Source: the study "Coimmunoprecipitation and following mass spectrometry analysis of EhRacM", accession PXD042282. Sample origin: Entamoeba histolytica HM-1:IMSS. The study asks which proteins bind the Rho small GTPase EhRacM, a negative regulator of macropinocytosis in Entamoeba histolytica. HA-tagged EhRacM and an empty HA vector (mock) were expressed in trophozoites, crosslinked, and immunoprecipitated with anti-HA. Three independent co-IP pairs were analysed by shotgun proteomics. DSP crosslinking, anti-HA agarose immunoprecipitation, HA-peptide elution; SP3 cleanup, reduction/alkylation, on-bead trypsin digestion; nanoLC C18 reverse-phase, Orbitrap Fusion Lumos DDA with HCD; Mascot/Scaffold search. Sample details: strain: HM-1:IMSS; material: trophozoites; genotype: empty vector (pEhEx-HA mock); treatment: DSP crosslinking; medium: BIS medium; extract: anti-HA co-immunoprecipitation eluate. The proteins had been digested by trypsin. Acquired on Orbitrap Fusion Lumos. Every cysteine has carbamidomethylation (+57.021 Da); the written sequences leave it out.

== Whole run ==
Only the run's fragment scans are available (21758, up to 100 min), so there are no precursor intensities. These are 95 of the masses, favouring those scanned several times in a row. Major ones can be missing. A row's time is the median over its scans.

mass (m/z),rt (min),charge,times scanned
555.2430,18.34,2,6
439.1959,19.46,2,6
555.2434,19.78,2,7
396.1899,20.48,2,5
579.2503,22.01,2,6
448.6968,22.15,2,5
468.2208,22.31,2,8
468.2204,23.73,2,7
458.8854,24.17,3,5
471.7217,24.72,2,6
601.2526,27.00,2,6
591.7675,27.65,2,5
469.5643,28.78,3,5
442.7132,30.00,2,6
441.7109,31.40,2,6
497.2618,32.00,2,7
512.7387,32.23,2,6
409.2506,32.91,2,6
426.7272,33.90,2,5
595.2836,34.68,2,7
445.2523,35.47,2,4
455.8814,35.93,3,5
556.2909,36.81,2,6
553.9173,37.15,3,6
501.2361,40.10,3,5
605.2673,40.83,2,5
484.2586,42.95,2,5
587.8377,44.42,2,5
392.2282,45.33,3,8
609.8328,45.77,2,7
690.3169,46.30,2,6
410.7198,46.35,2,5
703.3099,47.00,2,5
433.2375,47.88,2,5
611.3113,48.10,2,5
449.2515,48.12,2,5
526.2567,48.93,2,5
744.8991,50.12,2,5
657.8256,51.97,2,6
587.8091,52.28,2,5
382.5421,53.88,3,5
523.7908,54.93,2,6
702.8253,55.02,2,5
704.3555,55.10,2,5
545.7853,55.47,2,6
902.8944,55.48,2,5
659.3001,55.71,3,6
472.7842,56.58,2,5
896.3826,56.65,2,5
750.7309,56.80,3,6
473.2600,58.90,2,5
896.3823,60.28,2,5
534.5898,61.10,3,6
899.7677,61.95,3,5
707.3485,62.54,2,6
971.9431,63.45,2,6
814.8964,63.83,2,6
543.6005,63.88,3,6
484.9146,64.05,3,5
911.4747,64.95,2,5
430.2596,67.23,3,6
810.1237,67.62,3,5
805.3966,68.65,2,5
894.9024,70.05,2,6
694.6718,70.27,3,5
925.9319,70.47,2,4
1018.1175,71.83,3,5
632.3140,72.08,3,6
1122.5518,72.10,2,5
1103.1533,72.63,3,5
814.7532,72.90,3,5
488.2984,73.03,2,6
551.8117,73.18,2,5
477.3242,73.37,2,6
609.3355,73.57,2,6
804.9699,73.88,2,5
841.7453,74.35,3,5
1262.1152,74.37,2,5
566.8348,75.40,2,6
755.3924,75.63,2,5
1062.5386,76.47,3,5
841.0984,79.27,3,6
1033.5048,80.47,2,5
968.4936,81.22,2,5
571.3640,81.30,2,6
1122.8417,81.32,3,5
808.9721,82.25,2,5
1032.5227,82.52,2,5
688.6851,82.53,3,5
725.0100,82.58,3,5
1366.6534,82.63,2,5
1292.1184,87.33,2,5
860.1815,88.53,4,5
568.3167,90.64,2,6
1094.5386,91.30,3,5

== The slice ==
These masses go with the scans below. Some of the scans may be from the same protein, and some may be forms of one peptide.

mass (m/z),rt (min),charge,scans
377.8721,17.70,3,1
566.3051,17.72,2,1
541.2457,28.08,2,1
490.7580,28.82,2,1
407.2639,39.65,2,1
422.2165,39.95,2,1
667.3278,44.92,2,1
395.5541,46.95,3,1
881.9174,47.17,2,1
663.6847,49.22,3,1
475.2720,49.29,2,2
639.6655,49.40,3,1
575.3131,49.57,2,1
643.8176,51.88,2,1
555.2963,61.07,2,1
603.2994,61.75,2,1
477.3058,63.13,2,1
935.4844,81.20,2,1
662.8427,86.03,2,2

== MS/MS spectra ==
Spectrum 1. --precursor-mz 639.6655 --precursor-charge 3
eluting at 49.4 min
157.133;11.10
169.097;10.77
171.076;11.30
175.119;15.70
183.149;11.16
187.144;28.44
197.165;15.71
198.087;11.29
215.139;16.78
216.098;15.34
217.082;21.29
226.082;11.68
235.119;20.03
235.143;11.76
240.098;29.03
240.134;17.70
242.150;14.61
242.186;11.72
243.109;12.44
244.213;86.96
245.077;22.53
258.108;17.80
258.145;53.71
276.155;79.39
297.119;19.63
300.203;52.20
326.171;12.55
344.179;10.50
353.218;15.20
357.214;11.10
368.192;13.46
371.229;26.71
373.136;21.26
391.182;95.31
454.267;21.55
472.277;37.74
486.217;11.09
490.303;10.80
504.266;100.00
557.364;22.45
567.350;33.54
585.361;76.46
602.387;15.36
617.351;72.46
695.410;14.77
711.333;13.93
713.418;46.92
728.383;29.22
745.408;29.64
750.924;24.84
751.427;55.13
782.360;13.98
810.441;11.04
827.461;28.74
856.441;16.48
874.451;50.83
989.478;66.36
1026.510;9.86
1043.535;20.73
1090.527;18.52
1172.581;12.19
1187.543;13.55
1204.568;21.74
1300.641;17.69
Peaks accounted for:
| m/z | ion |
|---|---|
| 276.155 | y2 +EK |
| 391.182 | y3 +D |
| 504.266 | y4 +I |
| 617.351 | y5 +I |
| 745.408 | y6 +Q |
| 874.451 | y7 +E |
| 989.478 | y8 +D |
| 1090.527 | y9 +T |
| 1204.568 | y10 +N |
| 242.186 | b2 +KL |
| 371.229 | b3 +E |
| 472.277 | b4 +T |
| 585.361 | b5 +I |
| 713.418 | b6 +Q |
| 357.214 | b6 2+ |
| 827.461 | b7 +N |
| 1043.535 | b9 +TD |
| 1172.581 | b10 +E |
| 1300.641 | b11 +Q |
| 258.145 | y2-H2O |
| 728.383 | y6-NH3 |
| 856.441 | y7-H2O |
| 1187.543 | y10-NH3 |
| 353.218 | b3-H2O |
| 454.267 | b4-H2O |
| 567.350 | b5-H2O |
| 695.410 | b6-H2O |
| 810.441 | b7-NH3 |
| 1026.510 | b9-NH3 |
| 557.364 | a5 |
| 187.144 | internal-TI-CO |
| 198.087 | internal-NT-H2O |
| 215.139 | internal-TI |
| 216.098 | internal-NT |
| 217.082 | internal-TD |
| 240.098 | internal-EQ-H2O |
| 242.150 | internal-IQ |
| 243.109 | internal-QN |
| 245.077 | internal-DE |
| 258.108 | internal-EQ |
| 326.171 | internal-LET-H2O |
| 344.179 | internal-LET |
| 373.136 | internal-DEQ |
| 486.217 | internal-DEQI |
Proposed peptides:
- KLETIQNTDEQIIDEK (0.99)
Source protein: Rab family GTPase (EHI_059670, B1N3J0)

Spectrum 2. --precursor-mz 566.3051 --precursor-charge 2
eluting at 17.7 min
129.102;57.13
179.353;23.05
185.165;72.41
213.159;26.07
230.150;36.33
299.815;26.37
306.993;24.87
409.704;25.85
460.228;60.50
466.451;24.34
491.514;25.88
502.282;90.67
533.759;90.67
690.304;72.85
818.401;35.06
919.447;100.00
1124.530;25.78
Peaks accounted for:
| m/z | ion |
|---|---|
| 690.304 | y6 |
| 818.401 | y7 +K |
| 409.704 | y7 2+ |
| 919.447 | y8 +T |
| 460.228 | y8 2+ |
| 213.159 | b2 +VI |
| 185.165 | a2 |
| 230.150 | internal-TK |
Proposed peptides:
- VITKEEGEAR (0.90)
Source protein: Rab family GTPase (EHI_059670, B1N3J0)

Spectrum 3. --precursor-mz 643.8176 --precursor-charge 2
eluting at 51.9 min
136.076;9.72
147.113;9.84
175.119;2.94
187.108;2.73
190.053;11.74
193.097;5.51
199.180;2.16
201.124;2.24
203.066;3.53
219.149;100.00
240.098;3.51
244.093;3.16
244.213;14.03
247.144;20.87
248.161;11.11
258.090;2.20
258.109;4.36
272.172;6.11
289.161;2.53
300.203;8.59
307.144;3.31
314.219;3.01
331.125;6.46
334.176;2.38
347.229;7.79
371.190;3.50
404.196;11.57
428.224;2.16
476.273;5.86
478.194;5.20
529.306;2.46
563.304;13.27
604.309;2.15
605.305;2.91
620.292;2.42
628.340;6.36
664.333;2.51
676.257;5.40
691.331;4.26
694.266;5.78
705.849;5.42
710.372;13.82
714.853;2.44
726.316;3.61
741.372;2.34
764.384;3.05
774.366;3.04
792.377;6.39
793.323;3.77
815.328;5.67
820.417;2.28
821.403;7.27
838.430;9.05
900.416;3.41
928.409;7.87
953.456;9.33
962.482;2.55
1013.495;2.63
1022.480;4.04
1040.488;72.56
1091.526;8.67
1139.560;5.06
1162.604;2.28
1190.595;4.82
Peaks accounted for:
| m/z | ion |
|---|---|
| 147.113 | y1 +K |
| 248.161 | y2 +T |
| 347.229 | y3 +V |
| 476.273 | y4 +E |
| 563.304 | y5 +S |
| 710.372 | y6 +F |
| 838.430 | y7 +Q |
| 953.456 | y8 +D |
| 1040.488 | y9 +S |
| 1139.560 | y10 +V |
| 247.144 | b2 +FV |
| 334.176 | b3 +S |
| 820.417 | y7-H2O |
| 821.403 | y7-NH3 |
| 1022.480 | y9-H2O |
| 219.149 | a2 |
| 187.108 | internal-VS |
| 201.124 | internal-VT |
| 203.066 | internal-SD |
| 244.093 | internal-DQ |
| 331.125 | internal-SDQ |
| 478.194 | internal-SDQF |
Proposed peptides:
- FVSDQFSEVTK (0.99)
Source protein: Rab family GTPase (EHI_059670, B1N3J0)

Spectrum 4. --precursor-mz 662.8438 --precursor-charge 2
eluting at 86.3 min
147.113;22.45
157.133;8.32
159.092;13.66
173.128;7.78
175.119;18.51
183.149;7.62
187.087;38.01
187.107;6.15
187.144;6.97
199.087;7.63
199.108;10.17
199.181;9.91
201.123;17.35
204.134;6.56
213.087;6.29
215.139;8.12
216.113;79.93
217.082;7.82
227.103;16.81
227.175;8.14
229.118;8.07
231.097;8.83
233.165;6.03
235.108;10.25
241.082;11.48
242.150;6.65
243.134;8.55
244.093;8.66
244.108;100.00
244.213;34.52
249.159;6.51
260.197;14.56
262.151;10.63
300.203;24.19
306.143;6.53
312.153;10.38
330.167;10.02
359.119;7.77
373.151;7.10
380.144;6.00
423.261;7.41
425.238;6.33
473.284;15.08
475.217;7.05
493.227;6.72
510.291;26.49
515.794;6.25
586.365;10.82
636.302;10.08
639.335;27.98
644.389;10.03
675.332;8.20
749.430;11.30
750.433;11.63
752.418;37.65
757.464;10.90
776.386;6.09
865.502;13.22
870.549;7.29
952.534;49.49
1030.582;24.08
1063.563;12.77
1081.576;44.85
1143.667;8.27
Peaks accounted for:
| m/z | ion |
|---|---|
| 147.113 | y1 +K |
| 260.197 | y2 +I |
| 423.261 | y3 +Y |
| 510.291 | y4 +S |
| 639.335 | y5 +E |
| 752.418 | y6 +I |
| 865.502 | y7 +L |
| 952.534 | y8 +S |
| 1081.576 | y9 +E |
| 244.108 | b2 +GW |
| 373.151 | b3 +E |
| 1063.563 | y9-H2O |
| 216.113 | a2 |
| 173.128 | internal-SL-CO |
| 199.181 | internal-LI-CO |
| 201.123 | internal-SL |
| 215.139 | internal-IE-CO |
| 217.082 | internal-ES |
| 227.175 | internal-LI |
| 243.134 | internal-IE |
| 312.153 | internal-ESL-H2O |
| 330.167 | internal-ESL |
| 380.144 | internal-ESY |
| 493.227 | internal-IESY |
| 159.092 | imm. W |
Proposed peptides:
- GWESLIESYIK (0.99)
Source protein: Ras-GAP domain-containing protein (EHI_002150, B1N462)

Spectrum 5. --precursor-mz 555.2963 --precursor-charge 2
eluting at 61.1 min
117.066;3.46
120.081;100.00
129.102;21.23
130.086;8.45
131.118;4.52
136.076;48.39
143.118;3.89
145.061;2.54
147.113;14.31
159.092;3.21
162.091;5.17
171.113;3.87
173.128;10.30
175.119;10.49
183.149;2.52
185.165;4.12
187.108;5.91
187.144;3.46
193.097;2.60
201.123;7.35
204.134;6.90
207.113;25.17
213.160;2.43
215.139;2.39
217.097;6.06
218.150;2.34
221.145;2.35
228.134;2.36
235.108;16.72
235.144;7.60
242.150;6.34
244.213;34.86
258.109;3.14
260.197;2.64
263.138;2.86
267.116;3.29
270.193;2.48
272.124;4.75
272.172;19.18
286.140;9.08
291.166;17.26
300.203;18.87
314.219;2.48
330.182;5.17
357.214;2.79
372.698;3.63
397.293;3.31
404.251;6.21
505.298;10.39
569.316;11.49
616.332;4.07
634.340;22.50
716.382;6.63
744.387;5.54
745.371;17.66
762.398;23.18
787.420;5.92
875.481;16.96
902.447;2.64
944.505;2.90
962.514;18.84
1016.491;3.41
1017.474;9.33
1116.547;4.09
Peaks accounted for:
| m/z | ion |
|---|---|
| 147.113 | y1 +K |
| 204.134 | y2 +G |
| 291.166 | y3 +S |
| 404.251 | y4 +L |
| 505.298 | y5 +T |
| 634.340 | y6 +E |
| 762.398 | y7 +Q |
| 875.481 | y8 +L |
| 962.514 | y9 +S |
| 235.108 | b2 +FS |
| 129.102 | y1-H2O |
| 130.086 | y1-NH3 |
| 187.108 | y2-NH3 |
| 616.332 | y6-H2O |
| 744.387 | y7-H2O |
| 745.371 | y7-NH3 |
| 372.698 | y7-H2O 2+ |
| 944.505 | y9-H2O |
| 217.097 | b2-H2O |
| 330.182 | b3-H2O |
| 207.113 | a2 |
| 117.066 | internal-SG-CO |
| 145.061 | internal-SG |
| 173.128 | internal-SL-CO |
| 187.144 | internal-TL-CO |
| 201.123 | internal-SL |
| 215.139 | internal-TL |
| 242.150 | internal-LQ |
| 258.109 | internal-QE |
| 120.081 | imm. F |
Proposed peptides:
- FSLQETLSGK (0.99)
Source protein: Ras-GAP domain-containing protein (EHI_002150, B1N462)

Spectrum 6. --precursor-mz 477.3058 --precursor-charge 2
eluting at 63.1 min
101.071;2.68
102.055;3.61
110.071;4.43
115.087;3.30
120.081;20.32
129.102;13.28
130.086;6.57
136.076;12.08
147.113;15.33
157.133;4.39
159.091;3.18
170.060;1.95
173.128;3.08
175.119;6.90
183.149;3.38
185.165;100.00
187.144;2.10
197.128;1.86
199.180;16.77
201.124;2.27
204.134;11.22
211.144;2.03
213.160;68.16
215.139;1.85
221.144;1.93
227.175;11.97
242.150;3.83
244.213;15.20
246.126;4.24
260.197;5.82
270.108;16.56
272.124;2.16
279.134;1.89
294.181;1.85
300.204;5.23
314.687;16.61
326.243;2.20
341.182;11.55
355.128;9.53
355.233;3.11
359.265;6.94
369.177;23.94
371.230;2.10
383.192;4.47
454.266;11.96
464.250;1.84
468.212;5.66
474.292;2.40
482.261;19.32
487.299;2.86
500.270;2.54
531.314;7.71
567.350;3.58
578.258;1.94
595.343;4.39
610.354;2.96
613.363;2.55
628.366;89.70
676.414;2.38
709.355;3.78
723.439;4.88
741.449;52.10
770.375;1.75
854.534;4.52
Peaks accounted for:
| m/z | ion |
|---|---|
| 147.113 | y1 +K |
| 260.197 | y2 +L |
| 359.265 | y3 +V |
| 474.292 | y4 +D |
| 531.314 | y5 +G |
| 628.366 | y6 +P |
| 314.687 | y6 2+ |
| 741.449 | y7 +L |
| 371.230 | y7 2+ |
| 854.534 | y8 +I |
| 213.160 | b2 +VI |
| 326.243 | b3 +L |
| 595.343 | b6 +PGD |
| 129.102 | y1-H2O |
| 130.086 | y1-NH3 |
| 610.354 | y6-H2O |
| 723.439 | y7-H2O |
| 185.165 | a2 |
| 567.350 | a6 |
| 183.149 | internal-LP-CO |
| 199.180 | internal-IL-CO |
| 211.144 | internal-LP |
| 227.175 | internal-IL |
| 270.108 | internal-PGD |
| 272.124 | internal-GDV |
| 369.177 | internal-PGDV |
| 383.192 | internal-LPGD |
| 482.261 | internal-PGDVL |
Proposed peptides:
- VILPGDVLK (0.99)
Source protein: Ras-GAP domain-containing protein (EHI_002150, B1N462)

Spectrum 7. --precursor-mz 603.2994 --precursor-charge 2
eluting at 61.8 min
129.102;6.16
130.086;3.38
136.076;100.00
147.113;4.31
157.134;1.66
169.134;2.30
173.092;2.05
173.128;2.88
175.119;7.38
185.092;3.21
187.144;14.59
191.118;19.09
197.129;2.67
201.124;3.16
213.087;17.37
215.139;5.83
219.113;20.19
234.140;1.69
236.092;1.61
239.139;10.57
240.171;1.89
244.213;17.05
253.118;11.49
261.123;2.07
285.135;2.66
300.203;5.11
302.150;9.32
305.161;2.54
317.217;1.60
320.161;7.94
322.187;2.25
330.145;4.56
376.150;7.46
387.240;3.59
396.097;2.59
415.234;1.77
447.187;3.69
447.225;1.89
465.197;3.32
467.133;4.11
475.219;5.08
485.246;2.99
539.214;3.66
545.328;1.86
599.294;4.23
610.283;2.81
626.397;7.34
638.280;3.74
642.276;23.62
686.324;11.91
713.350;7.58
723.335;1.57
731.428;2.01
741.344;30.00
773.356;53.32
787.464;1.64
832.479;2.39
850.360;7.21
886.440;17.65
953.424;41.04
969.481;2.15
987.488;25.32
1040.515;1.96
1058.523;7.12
Peaks accounted for:
| m/z | ion |
|---|---|
| 175.119 | y1 +R |
| 322.187 | y2 +F |
| 485.246 | y3 +Y |
| 599.294 | y4 +N |
| 686.324 | y5 +S |
| 773.356 | y6 +S |
| 886.440 | y7 +L |
| 987.488 | y8 +T |
| 1058.523 | y9 +A |
| 219.113 | b2 +FA |
| 320.161 | b3 +T |
| 305.161 | y2-NH3 |
| 969.481 | y8-H2O |
| 1040.515 | y9-H2O |
| 302.150 | b3-H2O |
| 415.234 | b4-H2O |
| 191.118 | a2 |
| 173.092 | internal-AT |
| 173.128 | internal-LS-CO |
| 187.144 | internal-TL-CO |
| 197.129 | internal-TL-H2O |
| 201.124 | internal-LS |
| 215.139 | internal-TL |
| 136.076 | imm. Y |
Proposed peptides:
- FATLSSNYFR (0.99)
Source protein: Rab family GTPase (EHI_059670, B1N3J0)

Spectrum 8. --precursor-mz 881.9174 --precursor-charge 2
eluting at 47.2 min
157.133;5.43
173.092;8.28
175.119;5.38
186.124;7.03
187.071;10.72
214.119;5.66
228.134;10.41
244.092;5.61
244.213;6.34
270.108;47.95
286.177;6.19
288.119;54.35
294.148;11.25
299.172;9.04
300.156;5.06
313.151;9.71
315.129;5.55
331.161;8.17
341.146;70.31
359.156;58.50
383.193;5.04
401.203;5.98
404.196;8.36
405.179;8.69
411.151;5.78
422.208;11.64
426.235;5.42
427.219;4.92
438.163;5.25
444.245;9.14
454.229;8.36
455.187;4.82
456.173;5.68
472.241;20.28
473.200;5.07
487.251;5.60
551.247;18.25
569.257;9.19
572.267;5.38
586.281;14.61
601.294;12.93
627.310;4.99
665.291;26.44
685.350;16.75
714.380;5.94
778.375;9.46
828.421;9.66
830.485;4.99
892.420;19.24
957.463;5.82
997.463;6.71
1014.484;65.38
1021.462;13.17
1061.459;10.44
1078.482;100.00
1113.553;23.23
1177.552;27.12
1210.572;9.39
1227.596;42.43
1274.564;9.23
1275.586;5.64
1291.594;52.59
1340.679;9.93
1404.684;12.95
Peaks accounted for:
| m/z | ion |
|---|---|
| 294.148 | y2 +M[+15.9949]K |
| 422.208 | y3 +Q |
| 551.247 | y4 +E |
| 665.291 | y5 +N |
| 778.375 | y6 +L |
| 892.420 | y7 +N |
| 1021.462 | y8 +E |
| 1078.482 | y9 +G |
| 1177.552 | y10 +V |
| 1291.594 | y11 +N |
| 1404.684 | y12 +I |
| 187.071 | b2 +AD |
| 288.119 | b3 +T |
| 359.156 | b4 +A |
| 472.241 | b5 +I |
| 586.281 | b6 +N |
| 685.350 | b7 +V |
| 404.196 | y3-H2O |
| 405.179 | y3-NH3 |
| 487.251 | y4-CH4SO |
| 601.294 | y5-CH4SO |
| 714.380 | y6-CH4SO |
| 828.421 | y7-CH4SO |
| 957.463 | y8-CH4SO |
| 1014.484 | y9-CH4SO |
| 1061.459 | y9-NH3 |
| 1113.553 | y10-CH4SO |
| 1227.596 | y11-CH4SO |
| 1274.564 | y11-NH3 |
| 1340.679 | y12-CH4SO |
| 270.108 | b3-H2O |
| 341.146 | b4-H2O |
| 454.229 | b5-H2O |
| 569.257 | b6-NH3 |
| 331.161 | a4 |
| 444.245 | a5 |
| 173.092 | internal-TA |
| 186.124 | internal-NV-CO |
| 214.119 | internal-NV |
| 228.134 | internal-IN |
| 244.092 | internal-EN |
| 286.177 | internal-TAI |
| 299.172 | internal-AIN |
| 401.203 | internal-DTAI |
Proposed peptides:
- ADTAINVGENLNEQM[+15.9949]K (0.99)
Source protein: Rab family GTPase (EHI_059670, B1N3J0)

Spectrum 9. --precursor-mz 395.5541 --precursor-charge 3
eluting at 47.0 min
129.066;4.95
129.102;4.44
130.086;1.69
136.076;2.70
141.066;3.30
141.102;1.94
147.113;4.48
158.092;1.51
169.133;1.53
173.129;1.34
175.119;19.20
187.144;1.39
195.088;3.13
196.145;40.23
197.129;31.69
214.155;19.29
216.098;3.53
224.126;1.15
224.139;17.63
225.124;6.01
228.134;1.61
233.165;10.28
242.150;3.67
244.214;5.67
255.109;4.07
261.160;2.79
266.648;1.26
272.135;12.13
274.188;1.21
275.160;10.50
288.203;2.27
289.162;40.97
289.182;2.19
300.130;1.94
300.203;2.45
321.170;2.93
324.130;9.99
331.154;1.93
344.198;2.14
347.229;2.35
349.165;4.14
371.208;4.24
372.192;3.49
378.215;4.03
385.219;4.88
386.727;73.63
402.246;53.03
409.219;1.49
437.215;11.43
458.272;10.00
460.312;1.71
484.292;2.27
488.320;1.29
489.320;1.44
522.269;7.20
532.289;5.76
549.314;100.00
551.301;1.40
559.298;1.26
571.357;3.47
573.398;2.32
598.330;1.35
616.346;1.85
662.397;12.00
Peaks accounted for:
| m/z | ion |
|---|---|
| 175.119 | y1 +R |
| 288.203 | y2 +I |
| 522.269 | y4 +SM[+15.9949] |
| 195.088 | b2 +GH |
| 324.130 | b3 +E |
| 437.215 | b4 +I |
| 158.092 | y1-NH3 |
| 458.272 | y4-CH4SO |
| 571.357 | y5-CH4SO |
| 532.289 | b5-H2O |
| 266.648 | b5-H2O 2+ |
| 409.219 | a4 |
Proposed peptides:
- GHEIIISM[+15.9949]IR (0.90)
Source protein: Ras-GAP domain-containing protein (EHI_002150, B1N462)

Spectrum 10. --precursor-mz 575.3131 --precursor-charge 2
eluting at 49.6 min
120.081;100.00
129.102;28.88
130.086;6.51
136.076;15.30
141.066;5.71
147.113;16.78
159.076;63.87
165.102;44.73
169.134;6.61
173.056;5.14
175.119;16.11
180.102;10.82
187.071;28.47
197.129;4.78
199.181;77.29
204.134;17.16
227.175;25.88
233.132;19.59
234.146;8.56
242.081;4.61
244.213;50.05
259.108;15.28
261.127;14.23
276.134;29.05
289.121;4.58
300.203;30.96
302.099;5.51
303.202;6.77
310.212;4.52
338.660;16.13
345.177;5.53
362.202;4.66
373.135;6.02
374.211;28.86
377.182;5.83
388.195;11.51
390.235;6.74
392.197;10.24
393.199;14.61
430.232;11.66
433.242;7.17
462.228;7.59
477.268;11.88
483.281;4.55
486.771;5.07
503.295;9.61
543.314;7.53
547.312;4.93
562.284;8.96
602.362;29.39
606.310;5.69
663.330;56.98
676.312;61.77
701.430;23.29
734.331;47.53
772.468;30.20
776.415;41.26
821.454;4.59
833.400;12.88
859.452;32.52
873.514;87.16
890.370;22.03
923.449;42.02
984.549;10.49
Peaks accounted for:
| m/z | ion |
|---|---|
| 147.113 | y1 +K |
| 204.134 | y2 +G |
| 303.202 | y3 +V |
| 390.235 | y4 +S |
| 477.268 | y5 +S |
| 606.310 | y6 +E |
| 663.330 | y7 +G |
| 776.415 | y8 +I |
| 923.449 | y9 +M[+15.9949] |
| 462.228 | y9 2+ |
| 227.175 | b2 +LI |
| 374.211 | b3 +M[+15.9949] |
| 129.102 | y1-H2O |
| 130.086 | y1-NH3 |
| 859.452 | y9-CH4SO |
| 430.232 | y9-CH4SO 2+ |
| 310.212 | b3-CH4SO |
| 199.181 | a2 |
| 543.314 | parent-CH4SO 2+ |
Proposed peptides:
- LIM[+15.9949]IGESSVGK (0.80)
- ILM[+15.9949]IGESSVGK (0.15)
Mass alone cannot separate the I and L versions.
Source protein: Rab family GTPase (EHI_059670, B1N3J0)
Likely interfering peptide: FQTAVVNTIR (2+), giving y1 175.119, b2 276.134, b3 377.182, y4 503.295, y5 602.362, y6 701.430, y7 772.468, y8 873.514

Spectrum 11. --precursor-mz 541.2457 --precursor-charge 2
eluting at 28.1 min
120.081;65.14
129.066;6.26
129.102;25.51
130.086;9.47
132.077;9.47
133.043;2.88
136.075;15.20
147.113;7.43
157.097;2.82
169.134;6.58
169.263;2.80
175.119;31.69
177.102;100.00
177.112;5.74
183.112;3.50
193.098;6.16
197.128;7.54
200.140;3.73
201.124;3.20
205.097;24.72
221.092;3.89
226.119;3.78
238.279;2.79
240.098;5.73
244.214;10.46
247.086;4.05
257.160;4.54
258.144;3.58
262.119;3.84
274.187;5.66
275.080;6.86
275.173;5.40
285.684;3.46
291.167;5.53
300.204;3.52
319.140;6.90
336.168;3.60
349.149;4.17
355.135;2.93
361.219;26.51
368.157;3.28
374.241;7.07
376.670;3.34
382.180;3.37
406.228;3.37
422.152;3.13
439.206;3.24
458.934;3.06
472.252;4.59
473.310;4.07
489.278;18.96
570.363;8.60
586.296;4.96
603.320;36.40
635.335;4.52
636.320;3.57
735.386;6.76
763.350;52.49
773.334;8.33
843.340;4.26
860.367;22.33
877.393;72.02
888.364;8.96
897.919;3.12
Peaks accounted for:
| m/z | ion |
|---|---|
| 175.119 | y1 +R |
| 274.187 | y2 +V |
| 361.219 | y3 +S |
| 489.278 | y4 +Q |
| 603.320 | y5 +N |
| 763.350 | y6 +C |
| 382.180 | y6 2+ |
| 877.393 | y7 +N |
| 439.206 | y7 2+ |
| 205.097 | b2 +GF |
| 319.140 | b3 +N |
| 257.160 | y2-NH3 |
| 472.252 | y4-NH3 |
| 586.296 | y5-NH3 |
| 860.367 | y7-NH3 |
| 177.102 | a2 |
| 247.086 | internal-NC-CO |
| 262.119 | internal-FN |
| 275.080 | internal-NC |
| 422.152 | internal-FNC |
| 120.081 | imm. F |
| 133.043 | imm. C(cam) |
Proposed peptides:
- GFNCNQSVR (0.99)
Source protein: Ras-GAP domain-containing protein (EHI_002150, B1N462)

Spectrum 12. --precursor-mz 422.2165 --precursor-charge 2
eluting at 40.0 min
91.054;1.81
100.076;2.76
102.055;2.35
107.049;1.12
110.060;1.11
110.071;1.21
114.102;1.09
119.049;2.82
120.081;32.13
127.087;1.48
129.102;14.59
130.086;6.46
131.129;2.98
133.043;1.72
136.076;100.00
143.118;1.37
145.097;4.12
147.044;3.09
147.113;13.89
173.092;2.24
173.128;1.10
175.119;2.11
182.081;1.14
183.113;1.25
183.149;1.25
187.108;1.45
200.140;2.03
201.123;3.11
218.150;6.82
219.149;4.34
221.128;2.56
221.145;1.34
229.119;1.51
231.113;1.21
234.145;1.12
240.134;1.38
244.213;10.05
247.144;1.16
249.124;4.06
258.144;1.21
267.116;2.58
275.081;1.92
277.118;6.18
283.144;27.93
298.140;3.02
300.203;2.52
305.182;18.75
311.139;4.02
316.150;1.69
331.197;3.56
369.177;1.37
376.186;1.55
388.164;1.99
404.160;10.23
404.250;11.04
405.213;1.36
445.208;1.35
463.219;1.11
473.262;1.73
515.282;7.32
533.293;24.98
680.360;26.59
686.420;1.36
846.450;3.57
Peaks accounted for:
| m/z | ion |
|---|---|
| 147.113 | y1 +K |
| 218.150 | y2 +A |
| 305.182 | y3 +S |
| 404.250 | y4 +V |
| 533.293 | y5 +E |
| 680.360 | y6 +F |
| 311.139 | b2 +YF |
| 129.102 | y1-H2O |
| 130.086 | y1-NH3 |
| 200.140 | y2-H2O |
| 201.123 | y2-NH3 |
| 515.282 | y5-H2O |
| 258.144 | y5-H2O 2+ |
| 283.144 | a2 |
| 187.108 | internal-VS |
| 229.119 | internal-EV |
| 249.124 | internal-FE-CO |
| 277.118 | internal-FE |
| 298.140 | internal-EVS-H2O |
| 316.150 | internal-EVS |
| 376.186 | internal-FEV |
| 463.219 | internal-FEVS |
| 102.055 | imm. E |
| 120.081 | imm. F |
| 136.076 | imm. Y |
Proposed peptides:
- YFEVSAK (0.99)
Source protein: Rab family GTPase (EHI_059670, B1N3J0)

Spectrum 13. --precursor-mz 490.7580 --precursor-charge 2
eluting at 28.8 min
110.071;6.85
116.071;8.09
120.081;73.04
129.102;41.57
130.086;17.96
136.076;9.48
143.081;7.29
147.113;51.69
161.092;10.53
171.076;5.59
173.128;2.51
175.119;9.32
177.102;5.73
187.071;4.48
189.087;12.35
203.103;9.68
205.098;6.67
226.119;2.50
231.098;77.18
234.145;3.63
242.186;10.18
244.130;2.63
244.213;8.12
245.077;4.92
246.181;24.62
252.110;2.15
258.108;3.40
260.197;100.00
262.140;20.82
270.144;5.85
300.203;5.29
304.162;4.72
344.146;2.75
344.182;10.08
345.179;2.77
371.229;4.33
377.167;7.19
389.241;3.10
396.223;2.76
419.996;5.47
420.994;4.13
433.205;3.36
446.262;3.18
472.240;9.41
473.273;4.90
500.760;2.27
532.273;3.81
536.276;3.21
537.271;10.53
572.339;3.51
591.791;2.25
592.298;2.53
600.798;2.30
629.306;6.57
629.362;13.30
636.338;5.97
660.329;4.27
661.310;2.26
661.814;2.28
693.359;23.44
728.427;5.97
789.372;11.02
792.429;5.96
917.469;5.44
Peaks accounted for:
| m/z | ion |
|---|---|
| 147.113 | y1 +K |
| 234.145 | y2 +S |
| 537.271 | y5 +GM[+15.9949]V |
| 636.338 | y6 +V |
| 693.359 | y7 +G |
| 792.429 | y8 +V |
| 189.087 | b2 +ST |
| 345.179 | b4 +VG |
| 129.102 | y1-H2O |
| 130.086 | y1-NH3 |
| 473.273 | y5-CH4SO |
| 572.339 | y6-CH4SO |
| 629.362 | y7-CH4SO |
| 728.427 | y8-CH4SO |
| 171.076 | b2-H2O |
| 270.144 | b3-H2O |
| 161.092 | a2 |
Proposed peptides:
- STVGVGM[+15.9949]VSK (0.99)
Source protein: Rab family GTPase (EHI_059670, B1N3J0)
Likely interfering peptide: FGEAM[+15.9949]KEQVEER (3+), giving y1 175.119, b2 205.098, y2 304.162, y3 433.205, y4 532.273, y5 660.329, y6 789.372, y7 917.469

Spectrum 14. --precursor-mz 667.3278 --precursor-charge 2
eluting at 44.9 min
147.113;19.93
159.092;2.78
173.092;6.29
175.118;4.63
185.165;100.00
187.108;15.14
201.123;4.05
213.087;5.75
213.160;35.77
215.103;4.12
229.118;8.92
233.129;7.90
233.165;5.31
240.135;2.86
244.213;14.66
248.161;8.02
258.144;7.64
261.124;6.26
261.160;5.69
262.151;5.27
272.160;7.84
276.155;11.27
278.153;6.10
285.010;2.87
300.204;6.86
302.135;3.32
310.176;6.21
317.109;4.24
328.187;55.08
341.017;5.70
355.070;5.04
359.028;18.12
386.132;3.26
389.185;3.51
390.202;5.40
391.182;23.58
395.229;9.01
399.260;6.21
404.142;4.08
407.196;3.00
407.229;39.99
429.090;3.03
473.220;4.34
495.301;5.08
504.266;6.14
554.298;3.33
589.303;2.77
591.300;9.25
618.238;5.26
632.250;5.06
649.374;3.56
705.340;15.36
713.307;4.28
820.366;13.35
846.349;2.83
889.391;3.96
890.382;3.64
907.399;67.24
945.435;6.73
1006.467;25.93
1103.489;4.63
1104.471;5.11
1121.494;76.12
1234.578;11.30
Peaks accounted for:
| m/z | ion |
|---|---|
| 147.113 | y1 +K |
| 276.155 | y2 +E |
| 391.182 | y3 +D |
| 504.266 | y4 +I |
| 591.300 | y5 +S |
| 705.340 | y6 +N |
| 820.366 | y7 +D |
| 907.399 | y8 +S |
| 1006.467 | y9 +V |
| 1121.494 | y10 +D |
| 1234.578 | y11 +L |
| 213.160 | b2 +VL |
| 328.187 | b3 +D |
| 258.144 | y2-H2O |
| 889.391 | y8-H2O |
| 1103.489 | y10-H2O |
| 1104.471 | y10-NH3 |
| 310.176 | b3-H2O |
| 185.165 | a2 |
| 187.108 | internal-VS |
| 201.123 | internal-SI |
| 215.103 | internal-DV |
| 229.118 | internal-LD |
| 302.135 | internal-DVS |
| 317.109 | internal-SDN |
| 404.142 | internal-SDNS |
Proposed peptides:
- VLDVSDNSIDEK (0.99)
Source protein: Ras-GAP domain-containing protein (EHI_002150, B1N462)

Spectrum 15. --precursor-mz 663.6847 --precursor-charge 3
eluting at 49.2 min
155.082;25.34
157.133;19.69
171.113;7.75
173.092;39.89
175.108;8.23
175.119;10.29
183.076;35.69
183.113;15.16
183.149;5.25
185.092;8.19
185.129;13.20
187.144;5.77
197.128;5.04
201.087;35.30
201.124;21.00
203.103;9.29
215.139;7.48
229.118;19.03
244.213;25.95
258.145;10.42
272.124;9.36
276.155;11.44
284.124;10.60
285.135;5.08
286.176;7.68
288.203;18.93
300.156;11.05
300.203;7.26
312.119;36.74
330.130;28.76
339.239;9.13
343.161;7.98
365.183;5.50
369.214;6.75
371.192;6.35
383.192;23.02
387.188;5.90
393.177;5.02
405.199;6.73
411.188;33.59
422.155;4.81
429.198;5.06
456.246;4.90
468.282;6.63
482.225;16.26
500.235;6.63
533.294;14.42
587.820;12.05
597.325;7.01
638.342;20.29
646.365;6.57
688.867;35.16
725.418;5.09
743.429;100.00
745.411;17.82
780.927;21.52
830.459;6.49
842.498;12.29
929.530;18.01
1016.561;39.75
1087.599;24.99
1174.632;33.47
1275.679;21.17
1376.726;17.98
Peaks accounted for:
| m/z | ion |
|---|---|
| 276.155 | y2 +EK |
| 405.199 | y3 +E |
| 203.103 | y3 2+ |
| 533.294 | y4 +K |
| 743.429 | y6 +PI |
| 842.498 | y7 +V |
| 929.530 | y8 +S |
| 1016.561 | y9 +S |
| 1087.599 | y10 +A |
| 1174.632 | y11 +S |
| 587.820 | y11 2+ |
| 1275.679 | y12 +T |
| 638.342 | y12 2+ |
| 1376.726 | y13 +T |
| 688.867 | y13 2+ |
| 745.411 | y14 2+ +I |
| 780.927 | y15 2+ +A |
| 830.459 | y16 2+ +V |
| 201.087 | b2 +EA |
| 330.130 | b3 +E |
| 429.198 | b4 +V |
| 500.235 | b5 +A |
| 258.145 | y2-H2O |
| 387.188 | y3-H2O |
| 725.418 | y6-H2O |
| 183.076 | b2-H2O |
| 312.119 | b3-H2O |
| 411.188 | b4-H2O |
| 482.225 | b5-H2O |
| 173.092 | a2 |
| 157.133 | internal-AI-CO |
| 171.113 | internal-VA |
| 185.129 | internal-AI |
| 187.144 | internal-IT-CO |
| 197.128 | internal-VP |
| 201.124 | internal-EV-CO |
| 215.139 | internal-IT |
| 229.118 | internal-EV |
| 286.176 | internal-AIT |
| 300.156 | internal-AEV |
| 339.239 | internal-PIK |
| 371.192 | internal-AEVA |
| 468.282 | internal-PIKE |
| 597.325 | internal-PIKEE |
Proposed peptides:
- EAEVAITTSASSVPIKEEK (0.99)
Source protein: Rab family GTPase (EHI_059670, B1N3J0)

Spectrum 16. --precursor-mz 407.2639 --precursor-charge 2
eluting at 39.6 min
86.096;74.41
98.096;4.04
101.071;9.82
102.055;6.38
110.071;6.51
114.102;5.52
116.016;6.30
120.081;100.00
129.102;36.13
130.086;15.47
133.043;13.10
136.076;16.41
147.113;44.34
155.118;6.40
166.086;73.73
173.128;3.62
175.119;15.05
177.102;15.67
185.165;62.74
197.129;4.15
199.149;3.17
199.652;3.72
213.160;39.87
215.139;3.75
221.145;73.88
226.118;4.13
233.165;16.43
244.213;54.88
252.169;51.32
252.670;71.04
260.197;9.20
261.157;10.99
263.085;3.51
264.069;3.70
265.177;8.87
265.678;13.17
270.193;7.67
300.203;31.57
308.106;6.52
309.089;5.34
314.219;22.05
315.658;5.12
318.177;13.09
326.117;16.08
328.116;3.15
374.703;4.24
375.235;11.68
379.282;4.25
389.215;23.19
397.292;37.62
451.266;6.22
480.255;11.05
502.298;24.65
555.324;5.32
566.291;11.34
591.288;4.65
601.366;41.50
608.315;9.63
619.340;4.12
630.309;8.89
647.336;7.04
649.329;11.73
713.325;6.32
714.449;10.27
Peaks accounted for:
| m/z | ion |
|---|---|
| 147.113 | y1 +K |
| 261.157 | y2 +N |
| 318.177 | y3 +G |
| 389.215 | y4 +A |
| 502.298 | y5 +L |
| 601.366 | y6 +V |
| 714.449 | y7 +L |
| 213.160 | b2 +VL |
| 129.102 | y1-H2O |
| 130.086 | y1-NH3 |
| 185.165 | a2 |
| 86.096 | imm. L/I |
Proposed peptides:
- VLVLAGNK (0.99)
Source protein: Rab family GTPase (EHI_059670, B1N3J0)

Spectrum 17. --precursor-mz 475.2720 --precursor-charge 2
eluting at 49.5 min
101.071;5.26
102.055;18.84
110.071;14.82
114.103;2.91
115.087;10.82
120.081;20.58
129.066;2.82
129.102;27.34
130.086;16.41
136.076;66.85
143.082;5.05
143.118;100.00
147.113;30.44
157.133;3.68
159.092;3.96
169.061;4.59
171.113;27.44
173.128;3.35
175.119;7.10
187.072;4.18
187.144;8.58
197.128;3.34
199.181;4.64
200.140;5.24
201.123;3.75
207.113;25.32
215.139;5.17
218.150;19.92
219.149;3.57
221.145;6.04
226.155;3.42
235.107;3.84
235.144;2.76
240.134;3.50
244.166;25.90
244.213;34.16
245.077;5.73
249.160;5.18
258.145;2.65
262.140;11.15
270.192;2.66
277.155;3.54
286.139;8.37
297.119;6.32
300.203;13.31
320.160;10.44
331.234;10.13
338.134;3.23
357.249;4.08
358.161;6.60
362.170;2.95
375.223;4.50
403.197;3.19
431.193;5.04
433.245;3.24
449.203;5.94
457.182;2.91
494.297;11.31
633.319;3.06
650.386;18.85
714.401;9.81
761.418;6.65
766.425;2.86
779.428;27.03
Peaks accounted for:
| m/z | ion |
|---|---|
| 147.113 | y1 +K |
| 218.150 | y2 +A |
| 331.234 | y3 +I |
| 494.297 | y4 +Y |
| 650.386 | y6 +GV |
| 779.428 | y7 +E |
| 171.113 | b2 +GL |
| 129.102 | y1-H2O |
| 130.086 | y1-NH3 |
| 200.140 | y2-H2O |
| 201.123 | y2-NH3 |
| 761.418 | y7-H2O |
| 143.118 | a2 |
| 169.061 | internal-EG-H2O |
| 187.072 | internal-EG |
| 249.160 | internal-YI-CO |
| 277.155 | internal-YI |
| 286.139 | internal-EGV |
| 320.160 | internal-GVY |
| 433.245 | internal-GVYI |
| 449.203 | internal-EGVY |
| 102.055 | imm. E |
| 136.076 | imm. Y |
Proposed peptides:
- GLEGVYIAK (0.99)
Source protein: Ras-GAP domain-containing protein (EHI_002150, B1N462)

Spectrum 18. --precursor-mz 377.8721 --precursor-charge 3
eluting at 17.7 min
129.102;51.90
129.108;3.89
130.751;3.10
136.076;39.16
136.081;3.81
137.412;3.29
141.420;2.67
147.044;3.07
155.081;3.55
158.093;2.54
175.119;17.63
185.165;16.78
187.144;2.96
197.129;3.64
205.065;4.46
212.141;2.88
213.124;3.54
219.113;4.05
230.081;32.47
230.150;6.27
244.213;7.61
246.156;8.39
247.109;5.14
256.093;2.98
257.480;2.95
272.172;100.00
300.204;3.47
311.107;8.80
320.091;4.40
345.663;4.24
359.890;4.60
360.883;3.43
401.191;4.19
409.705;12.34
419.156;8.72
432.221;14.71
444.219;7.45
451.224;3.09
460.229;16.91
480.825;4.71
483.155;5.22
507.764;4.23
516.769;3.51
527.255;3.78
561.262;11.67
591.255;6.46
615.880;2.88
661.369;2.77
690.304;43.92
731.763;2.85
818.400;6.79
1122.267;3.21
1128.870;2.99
Same neutral mass as scan 2, in a different charge state and at about the same time. Recurring here: scan 2's y6, y7, y7 2+ and y8 2+.
Peaks accounted for:
| m/z | ion |
|---|---|
| 175.119 | y1 +R |
| 246.156 | y2 +A |
| 432.221 | y4 +GE |
| 561.262 | y5 +E |
| 690.304 | y6 +E |
| 818.400 | y7 +K |
| 409.705 | y7 2+ |
| 460.229 | y8 2+ +T |
| 516.769 | y9 2+ +I |
| 158.093 | y1-NH3 |
| 401.191 | y7-NH3 2+ |
| 451.224 | y8-H2O 2+ |
| 507.764 | y9-H2O 2+ |
| 185.165 | a2 |
Proposed peptides:
- VITKEEGEAR (0.99)
Source protein: Rab family GTPase (EHI_059670, B1N3J0)

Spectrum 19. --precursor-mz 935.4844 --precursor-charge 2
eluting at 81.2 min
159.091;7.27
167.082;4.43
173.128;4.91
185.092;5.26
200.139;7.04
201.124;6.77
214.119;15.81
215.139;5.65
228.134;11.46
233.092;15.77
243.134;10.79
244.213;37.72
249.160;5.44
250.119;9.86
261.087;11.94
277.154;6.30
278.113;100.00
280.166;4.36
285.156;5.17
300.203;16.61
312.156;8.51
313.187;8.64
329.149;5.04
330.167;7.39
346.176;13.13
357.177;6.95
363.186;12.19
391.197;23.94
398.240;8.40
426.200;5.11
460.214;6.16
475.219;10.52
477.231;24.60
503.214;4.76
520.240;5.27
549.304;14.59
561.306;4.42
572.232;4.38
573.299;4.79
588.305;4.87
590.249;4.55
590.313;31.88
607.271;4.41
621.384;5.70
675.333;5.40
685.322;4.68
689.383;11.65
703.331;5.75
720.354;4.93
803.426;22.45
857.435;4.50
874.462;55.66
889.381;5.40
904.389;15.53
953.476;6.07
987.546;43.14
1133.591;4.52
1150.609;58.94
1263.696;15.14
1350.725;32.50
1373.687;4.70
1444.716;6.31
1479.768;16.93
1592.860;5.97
Peaks accounted for:
| m/z | ion |
|---|---|
| 363.186 | y3 +SEK |
| 477.231 | y4 +N |
| 590.313 | y5 +L |
| 689.383 | y6 +V |
| 803.426 | y7 +N |
| 874.462 | y8 +A |
| 987.546 | y9 +I |
| 1150.609 | y10 +Y |
| 1263.696 | y11 +L |
| 1350.725 | y12 +S |
| 1479.768 | y13 +E |
| 1592.860 | y14 +L |
| 278.113 | b2 +YN |
| 391.197 | b3 +L |
| 520.240 | b4 +E |
| 607.271 | b5 +S |
| 720.354 | b6 +L |
| 857.435 | y8-NH3 |
| 1133.591 | y10-NH3 |
| 261.087 | b2-NH3 |
| 503.214 | b4-NH3 |
| 590.249 | b5-NH3 |
| 703.331 | b6-NH3 |
| 250.119 | a2 |
| 173.128 | internal-SL-CO |
| 200.139 | internal-NL-CO |
| 201.124 | internal-SL |
| 214.119 | internal-NV |
| 215.139 | internal-LE-CO |
| 228.134 | internal-NL |
| 243.134 | internal-LE |
| 249.160 | internal-LY-CO |
| 277.154 | internal-LY |
| 285.156 | internal-ANV |
| 312.156 | internal-LES-H2O |
| 330.167 | internal-LES |
| 357.177 | internal-NLE |
| 398.240 | internal-IANV |
Proposed peptides:
- YNLESLYIANVLNSEK (0.99)
Source protein: Ras-GAP domain-containing protein (EHI_002150, B1N462)

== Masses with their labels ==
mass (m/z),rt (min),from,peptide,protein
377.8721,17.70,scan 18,VITKEEGEAR,Rab family GTPase (B1N3J0)
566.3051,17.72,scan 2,VITKEEGEAR,Rab family GTPase (B1N3J0)
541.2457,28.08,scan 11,GFNCNQSVR,Ras-GAP domain-containing protein (B1N462)
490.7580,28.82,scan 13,STVGVGM[+15.9949]VSK,Rab family GTPase (B1N3J0)
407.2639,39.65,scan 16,VLVLAGNK,Rab family GTPase (B1N3J0)
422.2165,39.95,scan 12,YFEVSAK,Rab family GTPase (B1N3J0)
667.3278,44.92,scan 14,VLDVSDNSIDEK,Ras-GAP domain-containing protein (B1N462)
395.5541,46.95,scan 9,GHEIIISM[+15.9949]IR,Ras-GAP domain-containing protein (B1N462)
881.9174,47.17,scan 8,ADTAINVGENLNEQM[+15.9949]K,Rab family GTPase (B1N3J0)
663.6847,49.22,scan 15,EAEVAITTSASSVPIKEEK,Rab family GTPase (B1N3J0)
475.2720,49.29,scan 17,GLEGVYIAK,Ras-GAP domain-containing protein (B1N462)
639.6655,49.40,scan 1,KLETIQNTDEQIIDEK,Rab family GTPase (B1N3J0)
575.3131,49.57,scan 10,LIM[+15.9949]IGESSVGK (I or L uncertain),Rab family GTPase (B1N3J0)
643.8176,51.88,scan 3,FVSDQFSEVTK,Rab family GTPase (B1N3J0)
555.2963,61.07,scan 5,FSLQETLSGK,Ras-GAP domain-containing protein (B1N462)
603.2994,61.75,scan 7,FATLSSNYFR,Rab family GTPase (B1N3J0)
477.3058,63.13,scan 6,VILPGDVLK,Ras-GAP domain-containing protein (B1N462)
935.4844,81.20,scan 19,YNLESLYIANVLNSEK,Ras-GAP domain-containing protein (B1N462)
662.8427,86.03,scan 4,GWESLIESYIK,Ras-GAP domain-containing protein (B1N462)

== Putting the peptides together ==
- Scans 1, 2, 3, 7, 8, 10, 12, 13, 15, 16 and 18: 10 peptides of Rab family GTPase (EHI_059670, B1N3J0). These scans cover residues 20-35, 522-556, 559-569, 576-596, 618-627, 662-669, 676-685 and 693-699 of its 750 residues.
- Scans 4, 5, 6, 9, 11, 14, 17 and 19: 8 peptides of Ras-GAP domain-containing protein (EHI_002150, B1N462). These scans cover residues 3-12, 367-375, 454-463, 515-523, 614-624, 632-643, 655-670 and 784-792 of its 1016 residues.